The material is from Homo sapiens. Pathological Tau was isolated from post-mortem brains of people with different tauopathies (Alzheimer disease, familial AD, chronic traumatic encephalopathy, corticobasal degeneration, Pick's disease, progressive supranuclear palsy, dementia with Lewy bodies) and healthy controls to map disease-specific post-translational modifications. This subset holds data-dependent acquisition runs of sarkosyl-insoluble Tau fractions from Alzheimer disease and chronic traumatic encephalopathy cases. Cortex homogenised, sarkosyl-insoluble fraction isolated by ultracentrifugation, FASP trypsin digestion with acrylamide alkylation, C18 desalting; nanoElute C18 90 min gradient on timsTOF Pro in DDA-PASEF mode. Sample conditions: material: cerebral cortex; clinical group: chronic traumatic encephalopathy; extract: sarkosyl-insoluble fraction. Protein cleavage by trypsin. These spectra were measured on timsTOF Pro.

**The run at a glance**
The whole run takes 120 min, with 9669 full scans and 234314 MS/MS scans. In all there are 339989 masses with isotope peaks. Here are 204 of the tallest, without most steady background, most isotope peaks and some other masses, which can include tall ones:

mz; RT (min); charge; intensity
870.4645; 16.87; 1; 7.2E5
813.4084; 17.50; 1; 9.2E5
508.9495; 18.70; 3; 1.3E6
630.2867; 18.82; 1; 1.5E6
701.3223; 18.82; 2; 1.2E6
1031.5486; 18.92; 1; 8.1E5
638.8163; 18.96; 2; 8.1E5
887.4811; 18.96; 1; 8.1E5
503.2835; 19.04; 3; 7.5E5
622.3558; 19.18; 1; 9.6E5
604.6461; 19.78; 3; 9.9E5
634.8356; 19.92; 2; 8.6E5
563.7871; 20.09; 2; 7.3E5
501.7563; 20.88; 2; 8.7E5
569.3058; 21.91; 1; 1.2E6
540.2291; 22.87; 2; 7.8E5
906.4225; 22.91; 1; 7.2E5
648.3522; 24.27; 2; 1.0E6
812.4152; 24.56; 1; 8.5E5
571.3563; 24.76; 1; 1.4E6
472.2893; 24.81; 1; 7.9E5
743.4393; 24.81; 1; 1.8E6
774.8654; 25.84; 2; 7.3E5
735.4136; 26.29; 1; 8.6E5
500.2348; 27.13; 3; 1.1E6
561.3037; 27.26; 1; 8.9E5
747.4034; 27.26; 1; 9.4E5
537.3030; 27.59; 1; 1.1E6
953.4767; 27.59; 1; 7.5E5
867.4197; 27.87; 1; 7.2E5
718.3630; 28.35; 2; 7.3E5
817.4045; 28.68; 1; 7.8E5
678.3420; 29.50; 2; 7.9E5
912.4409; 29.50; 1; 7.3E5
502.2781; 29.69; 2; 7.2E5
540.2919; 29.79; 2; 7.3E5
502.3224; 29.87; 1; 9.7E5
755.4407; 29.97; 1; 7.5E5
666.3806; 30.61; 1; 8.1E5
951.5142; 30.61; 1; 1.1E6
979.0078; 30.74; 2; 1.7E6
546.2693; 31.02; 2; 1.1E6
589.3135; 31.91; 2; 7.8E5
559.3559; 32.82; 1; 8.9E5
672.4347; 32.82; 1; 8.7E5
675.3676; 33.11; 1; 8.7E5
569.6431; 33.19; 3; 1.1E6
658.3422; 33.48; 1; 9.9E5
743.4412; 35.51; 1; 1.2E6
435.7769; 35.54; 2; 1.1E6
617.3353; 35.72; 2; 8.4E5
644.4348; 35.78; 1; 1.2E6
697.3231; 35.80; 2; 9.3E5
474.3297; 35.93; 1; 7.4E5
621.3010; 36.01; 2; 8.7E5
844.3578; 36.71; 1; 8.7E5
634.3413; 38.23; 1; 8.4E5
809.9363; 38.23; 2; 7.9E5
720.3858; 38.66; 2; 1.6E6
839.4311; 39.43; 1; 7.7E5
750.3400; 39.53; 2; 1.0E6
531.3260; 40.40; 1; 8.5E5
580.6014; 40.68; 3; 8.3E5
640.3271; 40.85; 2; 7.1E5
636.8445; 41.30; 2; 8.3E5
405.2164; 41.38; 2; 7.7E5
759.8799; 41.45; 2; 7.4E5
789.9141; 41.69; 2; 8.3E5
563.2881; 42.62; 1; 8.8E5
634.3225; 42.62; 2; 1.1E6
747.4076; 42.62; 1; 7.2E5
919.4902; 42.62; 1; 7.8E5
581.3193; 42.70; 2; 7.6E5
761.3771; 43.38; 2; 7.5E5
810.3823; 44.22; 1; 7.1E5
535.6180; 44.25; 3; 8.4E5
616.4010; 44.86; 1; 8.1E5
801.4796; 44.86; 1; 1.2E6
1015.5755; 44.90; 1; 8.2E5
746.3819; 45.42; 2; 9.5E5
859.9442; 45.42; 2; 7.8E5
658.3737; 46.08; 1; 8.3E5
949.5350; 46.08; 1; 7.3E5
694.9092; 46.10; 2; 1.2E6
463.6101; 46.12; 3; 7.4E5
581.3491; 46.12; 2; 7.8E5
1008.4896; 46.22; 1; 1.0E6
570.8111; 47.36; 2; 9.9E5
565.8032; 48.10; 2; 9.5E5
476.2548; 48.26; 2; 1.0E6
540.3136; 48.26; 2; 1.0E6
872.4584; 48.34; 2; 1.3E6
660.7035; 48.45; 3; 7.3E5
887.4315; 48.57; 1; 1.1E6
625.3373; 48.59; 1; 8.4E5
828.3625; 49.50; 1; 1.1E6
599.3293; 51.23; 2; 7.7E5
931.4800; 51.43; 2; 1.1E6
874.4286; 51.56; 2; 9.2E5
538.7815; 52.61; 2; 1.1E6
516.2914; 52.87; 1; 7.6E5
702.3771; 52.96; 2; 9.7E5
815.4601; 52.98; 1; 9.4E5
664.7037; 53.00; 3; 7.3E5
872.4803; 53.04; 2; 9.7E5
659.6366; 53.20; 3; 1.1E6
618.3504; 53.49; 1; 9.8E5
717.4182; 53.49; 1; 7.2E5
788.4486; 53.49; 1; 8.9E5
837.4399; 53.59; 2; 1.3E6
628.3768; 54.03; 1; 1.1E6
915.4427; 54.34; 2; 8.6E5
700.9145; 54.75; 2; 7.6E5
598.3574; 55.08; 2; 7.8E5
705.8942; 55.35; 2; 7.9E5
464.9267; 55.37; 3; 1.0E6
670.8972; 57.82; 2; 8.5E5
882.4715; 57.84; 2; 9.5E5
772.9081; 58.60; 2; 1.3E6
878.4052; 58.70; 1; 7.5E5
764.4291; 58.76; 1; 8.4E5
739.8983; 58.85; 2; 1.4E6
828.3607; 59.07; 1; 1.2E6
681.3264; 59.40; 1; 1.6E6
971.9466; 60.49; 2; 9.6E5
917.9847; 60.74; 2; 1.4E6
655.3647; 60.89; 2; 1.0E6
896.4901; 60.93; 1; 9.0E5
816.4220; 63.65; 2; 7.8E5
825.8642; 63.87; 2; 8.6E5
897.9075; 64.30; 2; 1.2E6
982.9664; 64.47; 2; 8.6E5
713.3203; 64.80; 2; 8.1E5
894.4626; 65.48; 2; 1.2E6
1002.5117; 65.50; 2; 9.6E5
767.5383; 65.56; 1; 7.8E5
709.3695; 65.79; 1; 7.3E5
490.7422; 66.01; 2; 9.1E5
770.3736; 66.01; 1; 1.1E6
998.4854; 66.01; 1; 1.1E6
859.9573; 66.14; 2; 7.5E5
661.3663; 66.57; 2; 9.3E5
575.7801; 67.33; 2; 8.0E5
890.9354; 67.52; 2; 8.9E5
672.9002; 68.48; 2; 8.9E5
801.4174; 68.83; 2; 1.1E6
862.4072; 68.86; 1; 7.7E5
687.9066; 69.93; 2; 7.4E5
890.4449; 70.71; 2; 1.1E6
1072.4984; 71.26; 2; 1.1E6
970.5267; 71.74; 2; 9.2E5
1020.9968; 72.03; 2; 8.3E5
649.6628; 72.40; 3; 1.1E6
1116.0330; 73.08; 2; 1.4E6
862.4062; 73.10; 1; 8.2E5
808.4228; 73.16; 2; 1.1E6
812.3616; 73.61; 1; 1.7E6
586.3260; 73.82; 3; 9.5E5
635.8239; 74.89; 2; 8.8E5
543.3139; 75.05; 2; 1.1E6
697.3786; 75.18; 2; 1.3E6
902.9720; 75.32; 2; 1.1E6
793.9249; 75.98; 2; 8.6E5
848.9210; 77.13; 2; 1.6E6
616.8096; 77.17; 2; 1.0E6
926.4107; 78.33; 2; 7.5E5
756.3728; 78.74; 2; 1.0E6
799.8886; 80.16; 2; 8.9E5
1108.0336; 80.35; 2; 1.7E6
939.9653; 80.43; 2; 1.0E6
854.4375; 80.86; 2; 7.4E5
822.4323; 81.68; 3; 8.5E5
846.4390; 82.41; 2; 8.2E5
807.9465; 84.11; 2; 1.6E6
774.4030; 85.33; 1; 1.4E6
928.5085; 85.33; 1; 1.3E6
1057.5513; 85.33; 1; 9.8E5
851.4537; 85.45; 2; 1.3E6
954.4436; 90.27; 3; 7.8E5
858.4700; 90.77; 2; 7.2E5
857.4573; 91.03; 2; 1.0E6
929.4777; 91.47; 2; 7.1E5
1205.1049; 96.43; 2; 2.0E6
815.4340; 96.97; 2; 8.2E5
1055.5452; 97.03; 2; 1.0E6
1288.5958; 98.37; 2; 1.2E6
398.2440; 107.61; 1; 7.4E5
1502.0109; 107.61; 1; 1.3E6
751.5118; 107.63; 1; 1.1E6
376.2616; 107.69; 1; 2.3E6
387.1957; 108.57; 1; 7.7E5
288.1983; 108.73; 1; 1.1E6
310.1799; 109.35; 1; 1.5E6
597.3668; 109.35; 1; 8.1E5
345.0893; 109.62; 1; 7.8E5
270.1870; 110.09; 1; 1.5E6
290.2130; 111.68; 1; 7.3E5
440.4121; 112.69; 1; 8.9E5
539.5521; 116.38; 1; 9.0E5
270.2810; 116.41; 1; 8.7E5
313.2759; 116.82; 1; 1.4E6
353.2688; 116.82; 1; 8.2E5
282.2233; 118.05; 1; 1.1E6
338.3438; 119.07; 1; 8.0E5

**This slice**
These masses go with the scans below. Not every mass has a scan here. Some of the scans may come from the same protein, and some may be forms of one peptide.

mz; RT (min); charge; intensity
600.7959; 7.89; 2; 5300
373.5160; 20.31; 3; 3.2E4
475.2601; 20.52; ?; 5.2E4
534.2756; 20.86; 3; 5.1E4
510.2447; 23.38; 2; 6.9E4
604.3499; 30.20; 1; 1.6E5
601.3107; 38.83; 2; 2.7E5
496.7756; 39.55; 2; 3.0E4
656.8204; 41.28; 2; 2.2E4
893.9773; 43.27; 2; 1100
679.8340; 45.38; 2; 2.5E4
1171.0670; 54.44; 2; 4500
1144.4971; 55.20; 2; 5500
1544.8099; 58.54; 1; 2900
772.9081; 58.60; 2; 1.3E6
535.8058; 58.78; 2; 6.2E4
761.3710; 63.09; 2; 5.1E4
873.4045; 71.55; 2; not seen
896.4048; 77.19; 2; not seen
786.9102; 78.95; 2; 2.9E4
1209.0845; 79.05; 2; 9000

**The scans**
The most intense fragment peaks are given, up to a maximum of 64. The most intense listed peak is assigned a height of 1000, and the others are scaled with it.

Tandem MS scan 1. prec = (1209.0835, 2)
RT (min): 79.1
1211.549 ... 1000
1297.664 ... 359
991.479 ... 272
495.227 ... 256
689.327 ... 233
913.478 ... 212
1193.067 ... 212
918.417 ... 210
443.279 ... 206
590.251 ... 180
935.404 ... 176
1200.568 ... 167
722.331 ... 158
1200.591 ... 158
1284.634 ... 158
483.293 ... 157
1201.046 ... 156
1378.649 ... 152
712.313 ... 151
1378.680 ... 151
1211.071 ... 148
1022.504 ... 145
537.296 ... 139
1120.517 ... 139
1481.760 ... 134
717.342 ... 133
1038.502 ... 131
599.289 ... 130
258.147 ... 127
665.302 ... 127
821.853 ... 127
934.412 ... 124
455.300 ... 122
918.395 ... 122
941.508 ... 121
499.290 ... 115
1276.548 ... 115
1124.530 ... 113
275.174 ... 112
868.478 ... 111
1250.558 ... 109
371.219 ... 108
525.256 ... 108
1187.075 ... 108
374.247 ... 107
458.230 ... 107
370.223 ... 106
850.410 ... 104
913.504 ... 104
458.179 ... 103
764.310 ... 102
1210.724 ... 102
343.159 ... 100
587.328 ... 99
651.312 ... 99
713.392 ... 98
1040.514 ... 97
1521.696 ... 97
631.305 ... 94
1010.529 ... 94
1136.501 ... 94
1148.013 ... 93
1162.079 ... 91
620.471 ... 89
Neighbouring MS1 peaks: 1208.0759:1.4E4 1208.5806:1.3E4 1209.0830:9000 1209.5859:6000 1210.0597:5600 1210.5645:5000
Call: IQQLESELQDLEMENQTLQK
Certainty: 0.90
Peak labels:
y2 +QK	275.174
y8	991.479
y9 +E	1120.517
b4	483.293
b8	941.508
b11 +QDL	1297.664
y2-NH3	258.147
y6-H2O	713.392
a4	455.300
a8	913.504
precursor-NH3(2+)	1200.591

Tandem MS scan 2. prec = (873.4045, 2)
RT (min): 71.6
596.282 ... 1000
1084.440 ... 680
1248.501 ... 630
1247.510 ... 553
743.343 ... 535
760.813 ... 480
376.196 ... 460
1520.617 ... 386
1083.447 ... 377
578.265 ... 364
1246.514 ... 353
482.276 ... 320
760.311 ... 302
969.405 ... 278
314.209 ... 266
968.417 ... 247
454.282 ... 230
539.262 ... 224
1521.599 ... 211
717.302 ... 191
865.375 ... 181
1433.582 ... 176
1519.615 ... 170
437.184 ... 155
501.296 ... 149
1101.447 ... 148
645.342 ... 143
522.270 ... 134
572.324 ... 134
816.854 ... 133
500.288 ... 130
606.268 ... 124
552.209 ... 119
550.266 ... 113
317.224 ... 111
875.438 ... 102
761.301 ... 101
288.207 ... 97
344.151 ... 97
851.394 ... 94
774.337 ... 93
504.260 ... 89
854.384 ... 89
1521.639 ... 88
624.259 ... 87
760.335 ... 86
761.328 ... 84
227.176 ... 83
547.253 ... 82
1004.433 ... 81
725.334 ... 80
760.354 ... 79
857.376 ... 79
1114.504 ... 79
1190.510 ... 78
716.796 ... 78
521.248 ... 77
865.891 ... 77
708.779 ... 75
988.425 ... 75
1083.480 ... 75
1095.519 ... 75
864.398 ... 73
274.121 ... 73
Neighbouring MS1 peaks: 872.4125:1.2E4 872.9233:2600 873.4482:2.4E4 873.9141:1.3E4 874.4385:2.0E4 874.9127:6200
Call: LISWYDNE[-18.0106]FGYSNR
Certainty: 0.80
Other possibilities: LISWYD[-18.0106]NEFGYSNR, probability 0.05
Too few site-determining ions to place the modification firmly.
Peak labels (top candidate):
y3 +SNR	376.196
y4 +Y	539.262
y5 +G	596.282
y6 +F	743.343
y7 +E[-18.0106]	854.384
y8 +N	968.417
y9 +D	1083.447
y10 +Y	1246.514
y11(2+) +W	716.796
y12 +S	1519.615
y12(2+)	760.311
y13(2+) +I	816.854
b2 +LI	227.176
b3 +S	314.209
b4 +W	500.288
y4-H2O	521.248
y5-H2O	578.265
y6-H2O	725.334
b4-H2O	482.276
b5-H2O	645.342
b6-H2O	760.354
b10-NH3	1190.510
precursor-H2O(2+)	864.398
internal-SW	274.121
internal-SWY	437.184
internal-ISWY	550.266
internal-SWYD	552.209
y12(2+)+i	760.813

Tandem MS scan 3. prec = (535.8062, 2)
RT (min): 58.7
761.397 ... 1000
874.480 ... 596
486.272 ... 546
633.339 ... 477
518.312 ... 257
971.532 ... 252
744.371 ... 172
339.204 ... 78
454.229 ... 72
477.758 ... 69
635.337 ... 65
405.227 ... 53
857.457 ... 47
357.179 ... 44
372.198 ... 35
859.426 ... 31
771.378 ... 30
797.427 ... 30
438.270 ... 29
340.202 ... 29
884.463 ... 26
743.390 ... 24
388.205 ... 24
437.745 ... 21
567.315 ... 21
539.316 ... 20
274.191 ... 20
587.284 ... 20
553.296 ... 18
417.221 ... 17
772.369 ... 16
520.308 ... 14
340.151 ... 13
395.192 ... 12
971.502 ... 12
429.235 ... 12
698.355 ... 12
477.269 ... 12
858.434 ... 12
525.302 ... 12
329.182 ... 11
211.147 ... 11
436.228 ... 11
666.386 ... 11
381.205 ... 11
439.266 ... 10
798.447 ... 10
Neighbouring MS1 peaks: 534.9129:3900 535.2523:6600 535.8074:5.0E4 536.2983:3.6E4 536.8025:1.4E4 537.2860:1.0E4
Call: VPLQDLMVR
Certainty: 0.99
Peak labels:
y2 +VR	274.191
y3 +M	405.227
y4 +L	518.312
y5 +D	633.339
y6 +Q	761.397
y6(2+)	381.205
y7 +L	874.480
y7(2+)	437.745
y8 +P	971.532
y8(2+)	486.272
b4	438.270
b5 +D	553.296
b6 +L	666.386
b7 +M	797.427
y3-NH3	388.205
y6-H2O	743.390
y6-NH3	744.371
y6-H2O(2+)	372.198
y7-NH3	857.457
y7-NH3(2+)	429.235
y8-H2O(2+)	477.269
y8-NH3(2+)	477.758
a5	525.302
internal-PLQ	339.204
internal-LQD	357.179
internal-PLQD	454.229
internal-PLQDL	567.315
internal-PLQDLM	698.355

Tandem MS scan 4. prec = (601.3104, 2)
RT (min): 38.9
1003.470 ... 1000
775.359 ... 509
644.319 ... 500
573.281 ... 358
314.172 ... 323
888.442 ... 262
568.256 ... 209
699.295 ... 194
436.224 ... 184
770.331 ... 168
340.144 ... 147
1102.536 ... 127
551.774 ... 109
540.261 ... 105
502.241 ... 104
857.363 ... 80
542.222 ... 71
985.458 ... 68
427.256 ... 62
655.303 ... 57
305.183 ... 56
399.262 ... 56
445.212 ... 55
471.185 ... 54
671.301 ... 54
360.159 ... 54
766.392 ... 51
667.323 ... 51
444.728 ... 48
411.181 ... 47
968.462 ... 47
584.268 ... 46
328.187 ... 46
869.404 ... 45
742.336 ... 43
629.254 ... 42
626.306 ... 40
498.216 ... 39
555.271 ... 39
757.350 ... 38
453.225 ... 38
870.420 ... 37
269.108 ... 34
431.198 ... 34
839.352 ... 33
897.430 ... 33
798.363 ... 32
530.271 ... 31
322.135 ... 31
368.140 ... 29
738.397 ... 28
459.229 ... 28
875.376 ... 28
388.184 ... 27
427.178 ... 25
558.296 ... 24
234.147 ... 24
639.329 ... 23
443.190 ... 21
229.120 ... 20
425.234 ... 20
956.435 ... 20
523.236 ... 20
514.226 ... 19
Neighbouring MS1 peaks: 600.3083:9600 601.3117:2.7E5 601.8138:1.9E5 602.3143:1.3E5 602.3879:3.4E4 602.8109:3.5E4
Call: VVDLMAHMASK
Certainty: 0.99
Peak labels:
y2 +SK	234.147
y3 +A	305.183
y4 +M	436.224
y5 +H	573.281
y6 +A	644.319
y7 +M	775.359
y7(2+)	388.184
y8 +L	888.442
y8(2+)	444.728
y9 +D	1003.470
y9(2+)	502.241
y10 +V	1102.536
y10(2+)	551.774
b3 +VVD	314.172
b4 +L	427.256
b5 +M	558.296
b7 +AH	766.392
b8 +M	897.430
b9 +A	968.462
y5-H2O	555.271
y6-H2O	626.306
y7-H2O	757.350
y9-H2O	985.458
a4	399.262
a7	738.397
internal-DL	229.120
internal-HM	269.108
internal-VDL	328.187
internal-MAH	340.144
internal-DLM	360.159
internal-AHMA	411.181
internal-HMAS	427.178
internal-DLMA	431.198
internal-LMAH	453.225
internal-VDLM	459.229
internal-MAHM	471.185

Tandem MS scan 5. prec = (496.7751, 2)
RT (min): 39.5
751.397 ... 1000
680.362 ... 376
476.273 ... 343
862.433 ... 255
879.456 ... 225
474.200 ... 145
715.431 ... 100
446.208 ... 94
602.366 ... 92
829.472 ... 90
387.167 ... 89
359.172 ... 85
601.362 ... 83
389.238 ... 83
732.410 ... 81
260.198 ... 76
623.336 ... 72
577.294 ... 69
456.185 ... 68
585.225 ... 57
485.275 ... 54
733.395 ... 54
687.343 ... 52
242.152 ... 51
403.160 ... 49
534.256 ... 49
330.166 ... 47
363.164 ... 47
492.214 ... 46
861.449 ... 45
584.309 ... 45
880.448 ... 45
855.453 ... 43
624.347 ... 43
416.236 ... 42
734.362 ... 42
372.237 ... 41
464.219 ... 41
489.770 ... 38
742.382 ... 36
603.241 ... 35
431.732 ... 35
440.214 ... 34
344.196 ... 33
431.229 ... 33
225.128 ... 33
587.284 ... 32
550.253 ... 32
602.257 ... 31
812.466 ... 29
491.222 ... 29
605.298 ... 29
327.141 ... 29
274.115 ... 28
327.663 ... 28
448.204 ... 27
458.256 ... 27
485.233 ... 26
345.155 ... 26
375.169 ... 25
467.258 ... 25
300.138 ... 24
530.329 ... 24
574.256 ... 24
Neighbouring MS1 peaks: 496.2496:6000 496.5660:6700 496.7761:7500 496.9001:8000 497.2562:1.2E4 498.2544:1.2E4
Call: LQAGFSELK
Certainty: 0.99
Peak labels:
y2 +LK	260.198
y3 +E	389.238
y4 +S	476.273
y5 +F	623.336
y6 +G	680.362
y7 +A	751.397
y8 +Q	879.456
b2 +LQ	242.152
y4-H2O	458.256
y7-H2O	733.395
y7-NH3	734.362
y8-H2O	861.449
y8-NH3	862.433
y8-H2O(2+)	431.229
b2-NH3	225.128
b6-NH3	587.284
internal-SEL	330.166
internal-AGFS	363.164
y8-H2O(2+)+i	431.732

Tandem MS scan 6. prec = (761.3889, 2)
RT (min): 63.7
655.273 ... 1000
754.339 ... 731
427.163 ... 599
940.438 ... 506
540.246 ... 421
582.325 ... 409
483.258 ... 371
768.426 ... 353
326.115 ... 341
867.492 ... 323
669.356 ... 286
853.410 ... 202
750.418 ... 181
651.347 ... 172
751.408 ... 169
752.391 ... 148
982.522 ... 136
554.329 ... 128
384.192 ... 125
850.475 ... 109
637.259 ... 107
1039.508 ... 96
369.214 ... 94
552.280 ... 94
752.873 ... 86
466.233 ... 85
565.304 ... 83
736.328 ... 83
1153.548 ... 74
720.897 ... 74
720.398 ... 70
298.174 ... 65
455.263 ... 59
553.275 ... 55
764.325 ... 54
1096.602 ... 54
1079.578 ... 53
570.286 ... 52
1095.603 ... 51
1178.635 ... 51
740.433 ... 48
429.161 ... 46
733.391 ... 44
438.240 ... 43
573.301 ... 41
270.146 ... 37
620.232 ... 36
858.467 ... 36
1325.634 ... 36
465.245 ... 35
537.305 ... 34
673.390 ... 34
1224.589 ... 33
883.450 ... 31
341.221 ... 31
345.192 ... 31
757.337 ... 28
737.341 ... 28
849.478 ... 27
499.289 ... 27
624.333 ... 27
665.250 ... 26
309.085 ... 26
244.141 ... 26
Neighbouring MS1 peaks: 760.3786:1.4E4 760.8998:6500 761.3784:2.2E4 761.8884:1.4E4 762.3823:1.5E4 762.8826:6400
Call: VPTANVSVVDLTC[+47.9847]R
Certainty: 0.85
Peak labels:
y2 +C[+47.9847]R	326.115
y3 +T	427.163
y4 +L	540.246
y5 +D	655.273
y6 +V	754.339
y7 +V	853.410
y8 +S	940.438
y9 +V	1039.508
y10 +N	1153.548
y11 +A	1224.589
y12 +T	1325.634
b3 +VPT	298.174
b4 +A	369.214
b5 +N	483.258
b6 +V	582.325
b7 +S	669.356
b8 +V	768.426
b9 +V	867.492
b10 +D	982.522
b11 +L	1095.603
y2-NH3	309.085
y5-H2O	637.259
y6-H2O	736.328
b5-H2O	465.245
b5-NH3	466.233
b6-NH3	565.304
b7-H2O	651.347
b8-H2O	750.418
b8-NH3	751.408
b9-H2O	849.478
b9-NH3	850.475
b12-H2O	1178.635
a4	341.221
a5	455.263
a6	554.329
a8	740.433
precursor-NH3(2+)	752.873
internal-PTA	270.146
internal-PTANVS	570.286
b11+i	1096.602

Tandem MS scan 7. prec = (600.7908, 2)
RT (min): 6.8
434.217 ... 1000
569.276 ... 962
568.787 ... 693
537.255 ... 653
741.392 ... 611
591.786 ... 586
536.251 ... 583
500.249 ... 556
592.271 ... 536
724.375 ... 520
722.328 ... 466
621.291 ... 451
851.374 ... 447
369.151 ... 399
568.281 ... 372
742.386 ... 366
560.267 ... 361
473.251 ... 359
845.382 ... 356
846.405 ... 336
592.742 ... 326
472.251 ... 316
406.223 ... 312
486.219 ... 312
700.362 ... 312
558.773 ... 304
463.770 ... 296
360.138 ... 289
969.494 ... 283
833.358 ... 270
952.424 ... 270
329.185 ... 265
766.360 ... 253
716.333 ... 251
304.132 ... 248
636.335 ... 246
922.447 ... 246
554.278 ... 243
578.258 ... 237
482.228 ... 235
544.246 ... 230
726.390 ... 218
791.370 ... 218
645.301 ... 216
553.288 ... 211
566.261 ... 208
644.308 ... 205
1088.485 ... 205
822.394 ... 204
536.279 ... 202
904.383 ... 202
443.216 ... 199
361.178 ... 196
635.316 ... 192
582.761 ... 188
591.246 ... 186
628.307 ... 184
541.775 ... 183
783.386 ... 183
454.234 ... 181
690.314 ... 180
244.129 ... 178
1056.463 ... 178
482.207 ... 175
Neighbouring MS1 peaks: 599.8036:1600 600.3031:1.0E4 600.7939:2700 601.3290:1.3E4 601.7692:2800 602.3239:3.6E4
Call: unassigned

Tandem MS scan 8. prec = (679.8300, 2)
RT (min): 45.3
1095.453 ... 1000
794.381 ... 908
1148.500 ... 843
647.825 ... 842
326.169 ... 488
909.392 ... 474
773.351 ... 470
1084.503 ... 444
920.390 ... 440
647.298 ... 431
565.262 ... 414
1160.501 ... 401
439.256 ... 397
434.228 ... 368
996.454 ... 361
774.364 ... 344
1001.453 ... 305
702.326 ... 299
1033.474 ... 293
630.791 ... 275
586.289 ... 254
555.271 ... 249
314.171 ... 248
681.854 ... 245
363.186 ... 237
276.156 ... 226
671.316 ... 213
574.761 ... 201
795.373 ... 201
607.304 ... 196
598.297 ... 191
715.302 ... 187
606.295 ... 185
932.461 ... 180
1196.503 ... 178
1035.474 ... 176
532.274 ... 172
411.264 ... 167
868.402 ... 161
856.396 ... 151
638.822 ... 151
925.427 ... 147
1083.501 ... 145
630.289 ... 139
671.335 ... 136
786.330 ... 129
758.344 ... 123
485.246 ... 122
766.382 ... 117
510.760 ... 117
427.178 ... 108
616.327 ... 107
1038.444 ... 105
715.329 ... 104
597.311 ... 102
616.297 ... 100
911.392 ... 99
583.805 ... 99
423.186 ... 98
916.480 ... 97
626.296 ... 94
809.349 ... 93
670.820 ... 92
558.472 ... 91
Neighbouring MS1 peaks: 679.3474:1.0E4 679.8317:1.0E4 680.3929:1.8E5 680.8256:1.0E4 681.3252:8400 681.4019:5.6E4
Call: no confident match

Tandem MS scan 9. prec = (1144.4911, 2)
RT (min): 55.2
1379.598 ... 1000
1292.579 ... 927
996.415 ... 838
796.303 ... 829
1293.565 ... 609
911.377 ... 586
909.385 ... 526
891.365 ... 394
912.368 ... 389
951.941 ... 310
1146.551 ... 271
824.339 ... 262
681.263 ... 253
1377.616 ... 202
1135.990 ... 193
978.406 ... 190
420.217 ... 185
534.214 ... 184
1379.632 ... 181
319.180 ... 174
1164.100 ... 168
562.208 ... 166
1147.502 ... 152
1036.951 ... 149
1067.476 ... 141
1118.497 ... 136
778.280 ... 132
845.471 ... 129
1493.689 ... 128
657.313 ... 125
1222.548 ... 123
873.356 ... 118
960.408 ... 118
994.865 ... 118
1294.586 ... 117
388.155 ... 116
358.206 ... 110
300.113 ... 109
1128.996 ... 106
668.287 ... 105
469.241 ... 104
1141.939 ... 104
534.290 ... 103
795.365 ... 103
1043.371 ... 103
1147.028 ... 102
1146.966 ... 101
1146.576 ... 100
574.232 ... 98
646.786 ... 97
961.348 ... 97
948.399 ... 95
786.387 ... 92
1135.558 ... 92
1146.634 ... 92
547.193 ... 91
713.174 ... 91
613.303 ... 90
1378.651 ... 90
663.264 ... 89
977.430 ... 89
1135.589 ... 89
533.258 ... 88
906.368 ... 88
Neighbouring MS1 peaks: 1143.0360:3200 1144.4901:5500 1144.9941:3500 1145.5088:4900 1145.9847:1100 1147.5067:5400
Call: DTTSFEDISPQGVSDDSSTGSR
Certainty: 0.90
Peak labels:
y4	420.217
y8	824.339
y9 +S	911.377
y11 +GV	1067.476
y13 +PQ	1292.579
y13(2+)	646.786
y14 +S	1379.598
b6	681.263
b7 +D	796.303
b8 +I	909.385
b9 +S	996.415
b13	1377.616
y16-H2O(2+)	795.365
y19-NH3(2+)	977.430
b3-H2O	300.113
b5-H2O	534.214
b6-H2O	663.264
b7-H2O	778.280
b8-H2O	891.365
b9-H2O	978.406
precursor-NH3(2+)	1135.990
internal-PQGVS	469.241

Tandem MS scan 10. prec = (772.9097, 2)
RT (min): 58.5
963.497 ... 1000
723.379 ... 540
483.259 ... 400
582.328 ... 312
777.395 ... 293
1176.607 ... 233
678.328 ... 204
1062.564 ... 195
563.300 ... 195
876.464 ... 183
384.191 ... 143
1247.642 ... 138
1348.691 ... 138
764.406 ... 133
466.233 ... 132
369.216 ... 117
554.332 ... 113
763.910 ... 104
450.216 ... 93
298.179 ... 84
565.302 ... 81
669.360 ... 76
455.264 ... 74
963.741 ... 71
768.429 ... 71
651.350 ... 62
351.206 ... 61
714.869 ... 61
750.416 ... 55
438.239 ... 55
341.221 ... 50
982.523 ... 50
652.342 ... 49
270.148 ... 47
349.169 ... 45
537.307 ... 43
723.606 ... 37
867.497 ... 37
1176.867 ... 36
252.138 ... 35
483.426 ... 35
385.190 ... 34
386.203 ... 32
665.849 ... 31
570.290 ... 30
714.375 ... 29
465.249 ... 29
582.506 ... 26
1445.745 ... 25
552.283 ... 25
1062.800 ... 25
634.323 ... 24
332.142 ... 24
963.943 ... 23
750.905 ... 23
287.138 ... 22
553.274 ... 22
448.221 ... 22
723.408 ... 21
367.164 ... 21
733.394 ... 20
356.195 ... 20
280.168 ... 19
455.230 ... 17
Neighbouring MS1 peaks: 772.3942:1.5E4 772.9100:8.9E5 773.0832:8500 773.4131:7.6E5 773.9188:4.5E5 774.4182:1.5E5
Compared with scan 6, this peptide measures about 23.04 Da heavier. Shared peaks include scan 6's b3, b4, b5, b6, b7, b8, b9 and b10. Shifted by that mass: scan 6's y3 to 450.216, y4 to 563.300, y5 to 678.328, y6 to 777.395, y7 to 876.464.
Call: VPTANVSVVDLTC[+71.0371]R
Certainty: 0.99
Peak labels:
y2 +C[+71.0371]R	349.169
y3 +T	450.216
y4 +L	563.300
y5 +D	678.328
y6 +V	777.395
y7 +V	876.464
y8 +S	963.497
y9 +V	1062.564
y10 +N	1176.607
y11 +A	1247.642
y12 +T	1348.691
y13 +P	1445.745
y13(2+)	723.379
b3 +VPT	298.179
b4 +A	369.216
b5 +N	483.259
b6 +V	582.328
b7 +S	669.360
b8 +V	768.429
b9 +V	867.497
b10 +D	982.523
y2-NH3	332.142
y12-H2O(2+)	665.849
y13-H2O(2+)	714.375
y13-NH3(2+)	714.869
b3-H2O	280.168
b4-H2O	351.206
b5-H2O	465.249
b5-NH3	466.233
b6-NH3	565.302
b7-H2O	651.350
b8-H2O	750.416
a4	341.221
a5	455.264
a6	554.332
precursor-H2O(2+)	763.910
precursor-NH3(2+)	764.406
internal-PTA-H2O	252.138
internal-PTA	270.148
internal-TAN	287.138
internal-PTAN	384.191
internal-TANV	386.203
internal-PTANVS	570.290

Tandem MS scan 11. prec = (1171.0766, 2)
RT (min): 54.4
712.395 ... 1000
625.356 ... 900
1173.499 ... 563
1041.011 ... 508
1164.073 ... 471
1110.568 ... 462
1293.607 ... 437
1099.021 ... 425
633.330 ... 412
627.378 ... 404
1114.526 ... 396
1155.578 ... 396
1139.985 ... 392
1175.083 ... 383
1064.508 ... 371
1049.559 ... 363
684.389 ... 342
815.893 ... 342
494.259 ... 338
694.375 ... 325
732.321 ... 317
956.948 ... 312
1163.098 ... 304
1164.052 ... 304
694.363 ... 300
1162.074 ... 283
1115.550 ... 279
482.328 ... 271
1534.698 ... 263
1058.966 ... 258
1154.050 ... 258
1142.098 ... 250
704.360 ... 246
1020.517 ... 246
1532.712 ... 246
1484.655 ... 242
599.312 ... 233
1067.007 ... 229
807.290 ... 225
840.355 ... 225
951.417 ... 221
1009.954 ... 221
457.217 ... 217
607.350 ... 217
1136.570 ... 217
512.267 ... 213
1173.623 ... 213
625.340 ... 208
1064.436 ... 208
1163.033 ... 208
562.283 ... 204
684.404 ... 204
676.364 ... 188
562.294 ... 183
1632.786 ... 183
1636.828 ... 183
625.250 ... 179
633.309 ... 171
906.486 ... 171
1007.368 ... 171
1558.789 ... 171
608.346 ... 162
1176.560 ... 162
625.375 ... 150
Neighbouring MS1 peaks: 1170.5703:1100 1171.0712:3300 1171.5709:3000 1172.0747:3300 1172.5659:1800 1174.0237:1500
Call: LPISVDSPPAAADSNTTAASNVDK
Certainty: 0.90
Peak labels:
y5	562.283
y6 +A	633.330
y7 +A	704.360
y13	1293.607
y16 +PAA	1532.712
y23(2+)	1114.526
b6	625.356
b7 +S	712.395
b9 +PP	906.486
y20-H2O(2+)	956.948
b6-H2O	607.350
b7-H2O	694.375
a7	684.389
precursor-H2O(2+)	1162.074

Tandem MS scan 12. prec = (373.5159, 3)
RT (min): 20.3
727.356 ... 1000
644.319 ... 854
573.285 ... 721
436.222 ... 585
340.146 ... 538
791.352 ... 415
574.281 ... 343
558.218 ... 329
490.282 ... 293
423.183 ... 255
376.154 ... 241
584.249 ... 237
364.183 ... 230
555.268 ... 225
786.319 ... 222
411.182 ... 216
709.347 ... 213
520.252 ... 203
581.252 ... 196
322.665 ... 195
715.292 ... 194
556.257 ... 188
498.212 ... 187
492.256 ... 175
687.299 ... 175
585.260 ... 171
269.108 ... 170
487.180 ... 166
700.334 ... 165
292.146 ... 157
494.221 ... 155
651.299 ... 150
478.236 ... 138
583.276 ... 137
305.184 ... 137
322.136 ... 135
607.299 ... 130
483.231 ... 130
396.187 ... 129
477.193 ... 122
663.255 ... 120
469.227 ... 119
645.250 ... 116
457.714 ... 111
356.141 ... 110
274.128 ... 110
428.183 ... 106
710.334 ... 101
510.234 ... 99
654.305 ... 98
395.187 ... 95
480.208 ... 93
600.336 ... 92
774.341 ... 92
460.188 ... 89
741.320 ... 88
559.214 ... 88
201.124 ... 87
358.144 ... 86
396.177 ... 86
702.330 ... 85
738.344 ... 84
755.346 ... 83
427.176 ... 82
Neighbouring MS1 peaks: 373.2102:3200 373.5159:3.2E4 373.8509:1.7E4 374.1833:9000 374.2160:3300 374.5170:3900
Compared with scan 4, the neutral mass is about 83.08 Da lighter. Recurring here: scan 4's y3, y4, y5 and y6. Shifted by that mass, divided by the ion's charge: scan 4's y10(2+) to 510.234 (y9(2+) here).
Call: VDLM[+15.9949]AHMASK
Certainty: 0.99
Peak labels:
y3 +ASK	305.184
y4 +M	436.222
y5 +H	573.285
y6 +A	644.319
y6(2+)	322.665
y7 +M[+15.9949]	791.352
y7(2+)	396.177
y9(2+) +DL	510.234
y5-H2O	555.268
y5-NH3	556.257
y7-CH4SO	727.356
y7-NH3	774.341
y7-CH4SO(2+)	364.183
y9-CH4SO(2+)	478.236
internal-AHM	340.146
internal-M[+15.9949]AH	356.141
internal-DLM[+15.9949]	376.154
internal-AHMA	411.182
internal-HMAS	427.176
internal-M[+15.9949]AHM	487.180

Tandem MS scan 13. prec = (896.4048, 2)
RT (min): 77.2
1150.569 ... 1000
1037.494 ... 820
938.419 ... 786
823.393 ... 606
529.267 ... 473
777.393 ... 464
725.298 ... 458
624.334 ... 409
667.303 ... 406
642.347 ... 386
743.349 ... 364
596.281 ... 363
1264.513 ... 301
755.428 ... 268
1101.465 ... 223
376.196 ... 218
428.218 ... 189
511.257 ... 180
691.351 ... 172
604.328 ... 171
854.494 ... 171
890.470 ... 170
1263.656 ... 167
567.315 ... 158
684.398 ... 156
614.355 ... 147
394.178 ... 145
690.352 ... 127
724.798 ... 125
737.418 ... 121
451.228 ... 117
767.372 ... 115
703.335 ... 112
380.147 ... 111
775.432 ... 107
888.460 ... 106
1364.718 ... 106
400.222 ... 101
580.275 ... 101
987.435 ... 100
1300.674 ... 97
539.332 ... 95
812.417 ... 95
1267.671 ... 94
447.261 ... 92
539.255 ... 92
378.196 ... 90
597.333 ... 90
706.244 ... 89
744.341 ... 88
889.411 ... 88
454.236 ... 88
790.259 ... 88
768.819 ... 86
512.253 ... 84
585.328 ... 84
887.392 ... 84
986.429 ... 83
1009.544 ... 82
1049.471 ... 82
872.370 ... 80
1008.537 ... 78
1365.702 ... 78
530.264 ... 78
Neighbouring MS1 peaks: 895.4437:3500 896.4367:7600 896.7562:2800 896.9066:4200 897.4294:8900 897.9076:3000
Call: [+27.9949]-LISWYDNEFGYSNR
Certainty: 0.75
Other possibilities: LIS[+27.9949]WYDNEFGYSNR, probability 0.10
Too few site-determining ions to place the modification firmly.
Peak labels (top candidate):
y3 +SNR	376.196
y4 +Y	539.255
y5 +G	596.281
y6 +F	743.349
y8 +NE	986.429
y9 +D	1101.465
y10 +Y	1264.513
b5	691.351
b8 +DNE	1049.471
precursor-H2O(2+)	887.392
y8+i	987.435

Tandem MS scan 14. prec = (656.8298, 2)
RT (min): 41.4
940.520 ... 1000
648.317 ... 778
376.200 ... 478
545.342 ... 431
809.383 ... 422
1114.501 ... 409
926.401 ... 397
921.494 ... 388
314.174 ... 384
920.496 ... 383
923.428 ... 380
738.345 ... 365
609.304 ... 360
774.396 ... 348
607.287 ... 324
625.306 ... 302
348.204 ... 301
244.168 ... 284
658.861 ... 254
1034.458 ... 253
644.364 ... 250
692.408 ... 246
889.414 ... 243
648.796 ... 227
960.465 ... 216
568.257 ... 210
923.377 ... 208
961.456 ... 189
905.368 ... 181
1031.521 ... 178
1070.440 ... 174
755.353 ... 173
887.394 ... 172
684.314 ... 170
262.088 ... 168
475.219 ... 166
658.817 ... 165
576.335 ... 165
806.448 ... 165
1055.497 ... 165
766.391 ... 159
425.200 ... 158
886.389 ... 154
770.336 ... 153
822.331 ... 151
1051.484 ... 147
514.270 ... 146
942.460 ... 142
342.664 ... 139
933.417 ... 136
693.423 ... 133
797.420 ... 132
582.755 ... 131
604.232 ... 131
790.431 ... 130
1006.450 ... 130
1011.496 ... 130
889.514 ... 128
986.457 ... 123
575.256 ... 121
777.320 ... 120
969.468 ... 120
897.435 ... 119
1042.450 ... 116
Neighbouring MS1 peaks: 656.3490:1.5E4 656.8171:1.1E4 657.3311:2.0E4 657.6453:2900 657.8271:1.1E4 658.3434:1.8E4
Against scan 4, this peptide measures about 111.04 Da heavier. Shared peaks include that scan's b3, b7 and b8. Shifted by that mass, divided by the ion's charge: that scan's y5 to 684.314 (y6 here), y6 to 755.353 (y7 here), y7 to 886.389 (y8 here), y9 to 1114.501 (y10 here), y10(2+) to 607.287 (y11(2+) here).
Call: VVDLMAHMASKE[-18.0106]
Certainty: 0.65
Other possibilities: VVDLMAHMAS[-18.0106]KE, probability 0.05
Too few site-determining ions to place the modification firmly.
Peak labels (top candidate):
y6	684.314
y6(2+)	342.664
y7 +A	755.353
y8 +M	886.389
y10 +DL	1114.501
y11(2+) +V	607.287
b3 +VVD	314.174
b7	766.391
b8 +M	897.435
b10 +AS	1055.497
precursor-NH3(2+)	648.317
y8+i	887.394

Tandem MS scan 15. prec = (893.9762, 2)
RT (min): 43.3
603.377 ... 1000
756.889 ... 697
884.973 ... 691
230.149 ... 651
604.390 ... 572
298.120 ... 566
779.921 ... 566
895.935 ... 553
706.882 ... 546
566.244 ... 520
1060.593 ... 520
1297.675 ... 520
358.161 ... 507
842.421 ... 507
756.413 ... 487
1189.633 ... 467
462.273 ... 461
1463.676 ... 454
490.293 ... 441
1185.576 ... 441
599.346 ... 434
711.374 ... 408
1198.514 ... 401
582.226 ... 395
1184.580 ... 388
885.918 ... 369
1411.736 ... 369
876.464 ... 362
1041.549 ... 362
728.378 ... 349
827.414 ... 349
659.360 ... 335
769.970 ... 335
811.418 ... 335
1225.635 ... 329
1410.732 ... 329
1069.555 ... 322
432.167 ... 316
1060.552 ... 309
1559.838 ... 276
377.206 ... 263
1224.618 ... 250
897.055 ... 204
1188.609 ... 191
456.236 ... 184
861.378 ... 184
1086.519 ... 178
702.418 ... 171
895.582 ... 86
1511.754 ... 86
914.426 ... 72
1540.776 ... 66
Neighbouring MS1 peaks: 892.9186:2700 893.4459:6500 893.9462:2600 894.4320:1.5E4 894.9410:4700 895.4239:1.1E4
Call: VEELKEDNQVLLETK
Certainty: 0.99
Peak labels:
y3 +ETK	377.206
y4 +L	490.293
y5 +L	603.377
y10	1188.609
y13(2+) +ELK	779.921
b3 +VEE	358.161
b5 +LK	599.346
b6 +E	728.378
b10	1184.580
b11 +L	1297.675
b12 +L	1410.732
y2-H2O	230.149
y9-H2O	1041.549
y12-NH3(2+)	706.882
precursor-H2O(2+)	884.973
b10+i	1185.576
b12+i	1411.736

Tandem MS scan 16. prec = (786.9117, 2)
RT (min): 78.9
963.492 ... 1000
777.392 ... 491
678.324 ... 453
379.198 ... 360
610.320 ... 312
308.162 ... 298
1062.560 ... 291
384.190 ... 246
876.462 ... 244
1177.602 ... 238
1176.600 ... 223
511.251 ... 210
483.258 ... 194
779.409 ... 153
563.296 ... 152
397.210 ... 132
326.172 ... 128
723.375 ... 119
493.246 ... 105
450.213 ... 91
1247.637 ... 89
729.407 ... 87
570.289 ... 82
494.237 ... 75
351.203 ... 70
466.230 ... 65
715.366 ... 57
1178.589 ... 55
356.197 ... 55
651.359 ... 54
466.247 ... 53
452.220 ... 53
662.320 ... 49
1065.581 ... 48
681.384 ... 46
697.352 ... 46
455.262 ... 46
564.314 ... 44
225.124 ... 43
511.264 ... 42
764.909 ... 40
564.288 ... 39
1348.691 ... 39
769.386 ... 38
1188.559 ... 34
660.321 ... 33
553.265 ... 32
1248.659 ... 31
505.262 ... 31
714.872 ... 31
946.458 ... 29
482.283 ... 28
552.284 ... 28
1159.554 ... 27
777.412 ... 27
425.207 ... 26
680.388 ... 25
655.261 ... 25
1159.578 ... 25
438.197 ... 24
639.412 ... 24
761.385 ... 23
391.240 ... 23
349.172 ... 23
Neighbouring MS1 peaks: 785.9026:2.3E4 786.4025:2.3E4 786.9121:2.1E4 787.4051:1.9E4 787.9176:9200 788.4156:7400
Against scan 10, this peptide measures about 28.00 Da heavier. The peaks in common include that scan's y6, y7, y8, y9, y10, y11, y12 and y13(2+). Shifted by that mass: scan 10's b4 to 397.210, b5 to 511.251, b6 to 610.320, b7 to 697.352.
Call: [+27.9949]-VPTANVSVVDLTC[+71.0371]R
Certainty: 0.90
Peak labels:
y3 +TC[+71.0371]R	450.213
y4 +L	563.296
y5 +D	678.324
y6 +V	777.392
y7 +V	876.462
y8 +S	963.492
y9 +V	1062.560
y10 +N	1176.600
y11 +A	1247.637
y12 +T	1348.691
y13(2+) +P	723.375
b2 +[+27.9949]-VP	225.124
b3 +T	326.172
b4 +A	397.210
b5 +N	511.251
b6 +V	610.320
b7 +S	697.352
y5-H2O	660.321
y8-NH3	946.458
y10-NH3	1159.578
b3-H2O	308.162
b4-H2O	379.198
b5-H2O	493.246
a5	483.258
internal-PTAN	384.190
internal-PTANVS	570.289
y10+i	1177.602

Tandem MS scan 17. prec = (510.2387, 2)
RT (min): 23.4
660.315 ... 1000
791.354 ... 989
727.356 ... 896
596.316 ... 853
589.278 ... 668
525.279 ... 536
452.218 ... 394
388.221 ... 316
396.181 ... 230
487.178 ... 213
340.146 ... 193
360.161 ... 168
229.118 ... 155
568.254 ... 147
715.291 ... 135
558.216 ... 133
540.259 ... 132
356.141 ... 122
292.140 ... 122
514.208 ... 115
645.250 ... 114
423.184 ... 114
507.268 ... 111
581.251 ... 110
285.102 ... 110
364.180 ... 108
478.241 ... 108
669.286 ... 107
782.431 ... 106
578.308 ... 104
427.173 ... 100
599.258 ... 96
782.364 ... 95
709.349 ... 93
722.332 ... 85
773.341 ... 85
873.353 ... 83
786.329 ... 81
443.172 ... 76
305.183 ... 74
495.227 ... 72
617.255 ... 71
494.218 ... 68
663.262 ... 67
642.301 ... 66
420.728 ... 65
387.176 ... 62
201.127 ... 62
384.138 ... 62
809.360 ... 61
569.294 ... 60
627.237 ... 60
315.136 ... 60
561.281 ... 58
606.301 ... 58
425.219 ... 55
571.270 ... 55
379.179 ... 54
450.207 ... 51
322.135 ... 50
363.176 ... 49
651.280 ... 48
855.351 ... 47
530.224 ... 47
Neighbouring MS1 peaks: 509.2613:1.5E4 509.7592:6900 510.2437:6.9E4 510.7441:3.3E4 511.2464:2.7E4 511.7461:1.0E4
Against scan 12, this peptide measures about 99.06 Da lighter. Shared peaks include scan 12's y3, y7 and y7(2+).
Call: DLMAHM[+15.9949]ASK
Certainty: 0.99
Peak labels:
y3 +ASK	305.183
y4 +M[+15.9949]	452.218
y5 +H	589.278
y6 +A	660.315
y7 +M	791.354
y7(2+)	396.181
b2 +DL	229.118
b3 +M	360.161
b5 +AH	568.254
b6 +M[+15.9949]	715.291
b7 +A	786.329
b8 +S	873.353
y4-CH4SO	388.221
y5-CH4SO	525.279
y5-H2O	571.270
y6-CH4SO	596.316
y6-H2O	642.301
y7-CH4SO	727.356
y7-H2O	773.341
y7-CH4SO(2+)	364.180
y7-H2O(2+)	387.176
b7-CH4SO	722.332
b8-CH4SO	809.360
b8-H2O	855.351
a2	201.127
a5	540.259
precursor-CH4SO(2+)	478.241
internal-HM[+15.9949]	285.102
internal-MAH	340.146
internal-AHM[+15.9949]	356.141
internal-AHM[+15.9949]A	427.173
internal-HM[+15.9949]AS	443.172
internal-MAHM[+15.9949]	487.178

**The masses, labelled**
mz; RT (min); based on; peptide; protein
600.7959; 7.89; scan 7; no label; -
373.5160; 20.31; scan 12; VDLM[+15.9949]AHMASK; GAPDH
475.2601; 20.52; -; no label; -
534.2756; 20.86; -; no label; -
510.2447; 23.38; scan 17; DLMAHM[+15.9949]ASK; GAPDH
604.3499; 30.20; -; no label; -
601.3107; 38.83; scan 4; VVDLMAHMASK; GAPDH
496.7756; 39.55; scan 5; LQAGFSELK; DNPEP
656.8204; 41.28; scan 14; VVDLMAHMASKE[-18.0106] (uncertain); GAPDH, if the peptide is right
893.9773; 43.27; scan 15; VEELKEDNQVLLETK; CCDC88A
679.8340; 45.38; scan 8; no label; -
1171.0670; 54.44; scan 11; LPISVDSPPAAADSNTTAASNVDK; CCDC88A
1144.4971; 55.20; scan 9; DTTSFEDISPQGVSDDSSTGSR; CCDC88A
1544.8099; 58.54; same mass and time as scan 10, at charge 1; VPTANVSVVDLTC[+71.0371]R; GAPDH
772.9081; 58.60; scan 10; VPTANVSVVDLTC[+71.0371]R; GAPDH
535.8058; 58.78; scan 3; VPLQDLMVR; DNPEP
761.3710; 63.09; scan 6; VPTANVSVVDLTC[+47.9847]R; GAPDH
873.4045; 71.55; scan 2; LISWYDNE[-18.0106]FGYSNR (site uncertain); GAPDH
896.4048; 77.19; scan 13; [+27.9949]-LISWYDNEFGYSNR (site uncertain); GAPDH
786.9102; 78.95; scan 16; [+27.9949]-VPTANVSVVDLTC[+71.0371]R; GAPDH
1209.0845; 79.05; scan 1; IQQLESELQDLEMENQTLQK; CCDC88A

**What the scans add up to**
- Scans 1, 9, 11 and 15: 4 peptides of Girdin (CCDC88A, Q3V6T2). These scans cover residues 346-360, 779-798, 1558-1579 and 1831-1854 of its 1871 residues.
- Scans 2, 4, 6, 10, 12, 13, 16 and 17: 5 peptides of Glyceraldehyde-3-phosphate dehydrogenase (GAPDH, P04406). These scans cover residues 235-248 and 310-334 of its 335 residues. Scan 14 may belong here too.
- Scans 3 and 5: 2 peptides of Aspartyl aminopeptidase (DNPEP, Q9ULA0). These scans cover residues 53-61 and 410-418 of its 485 residues.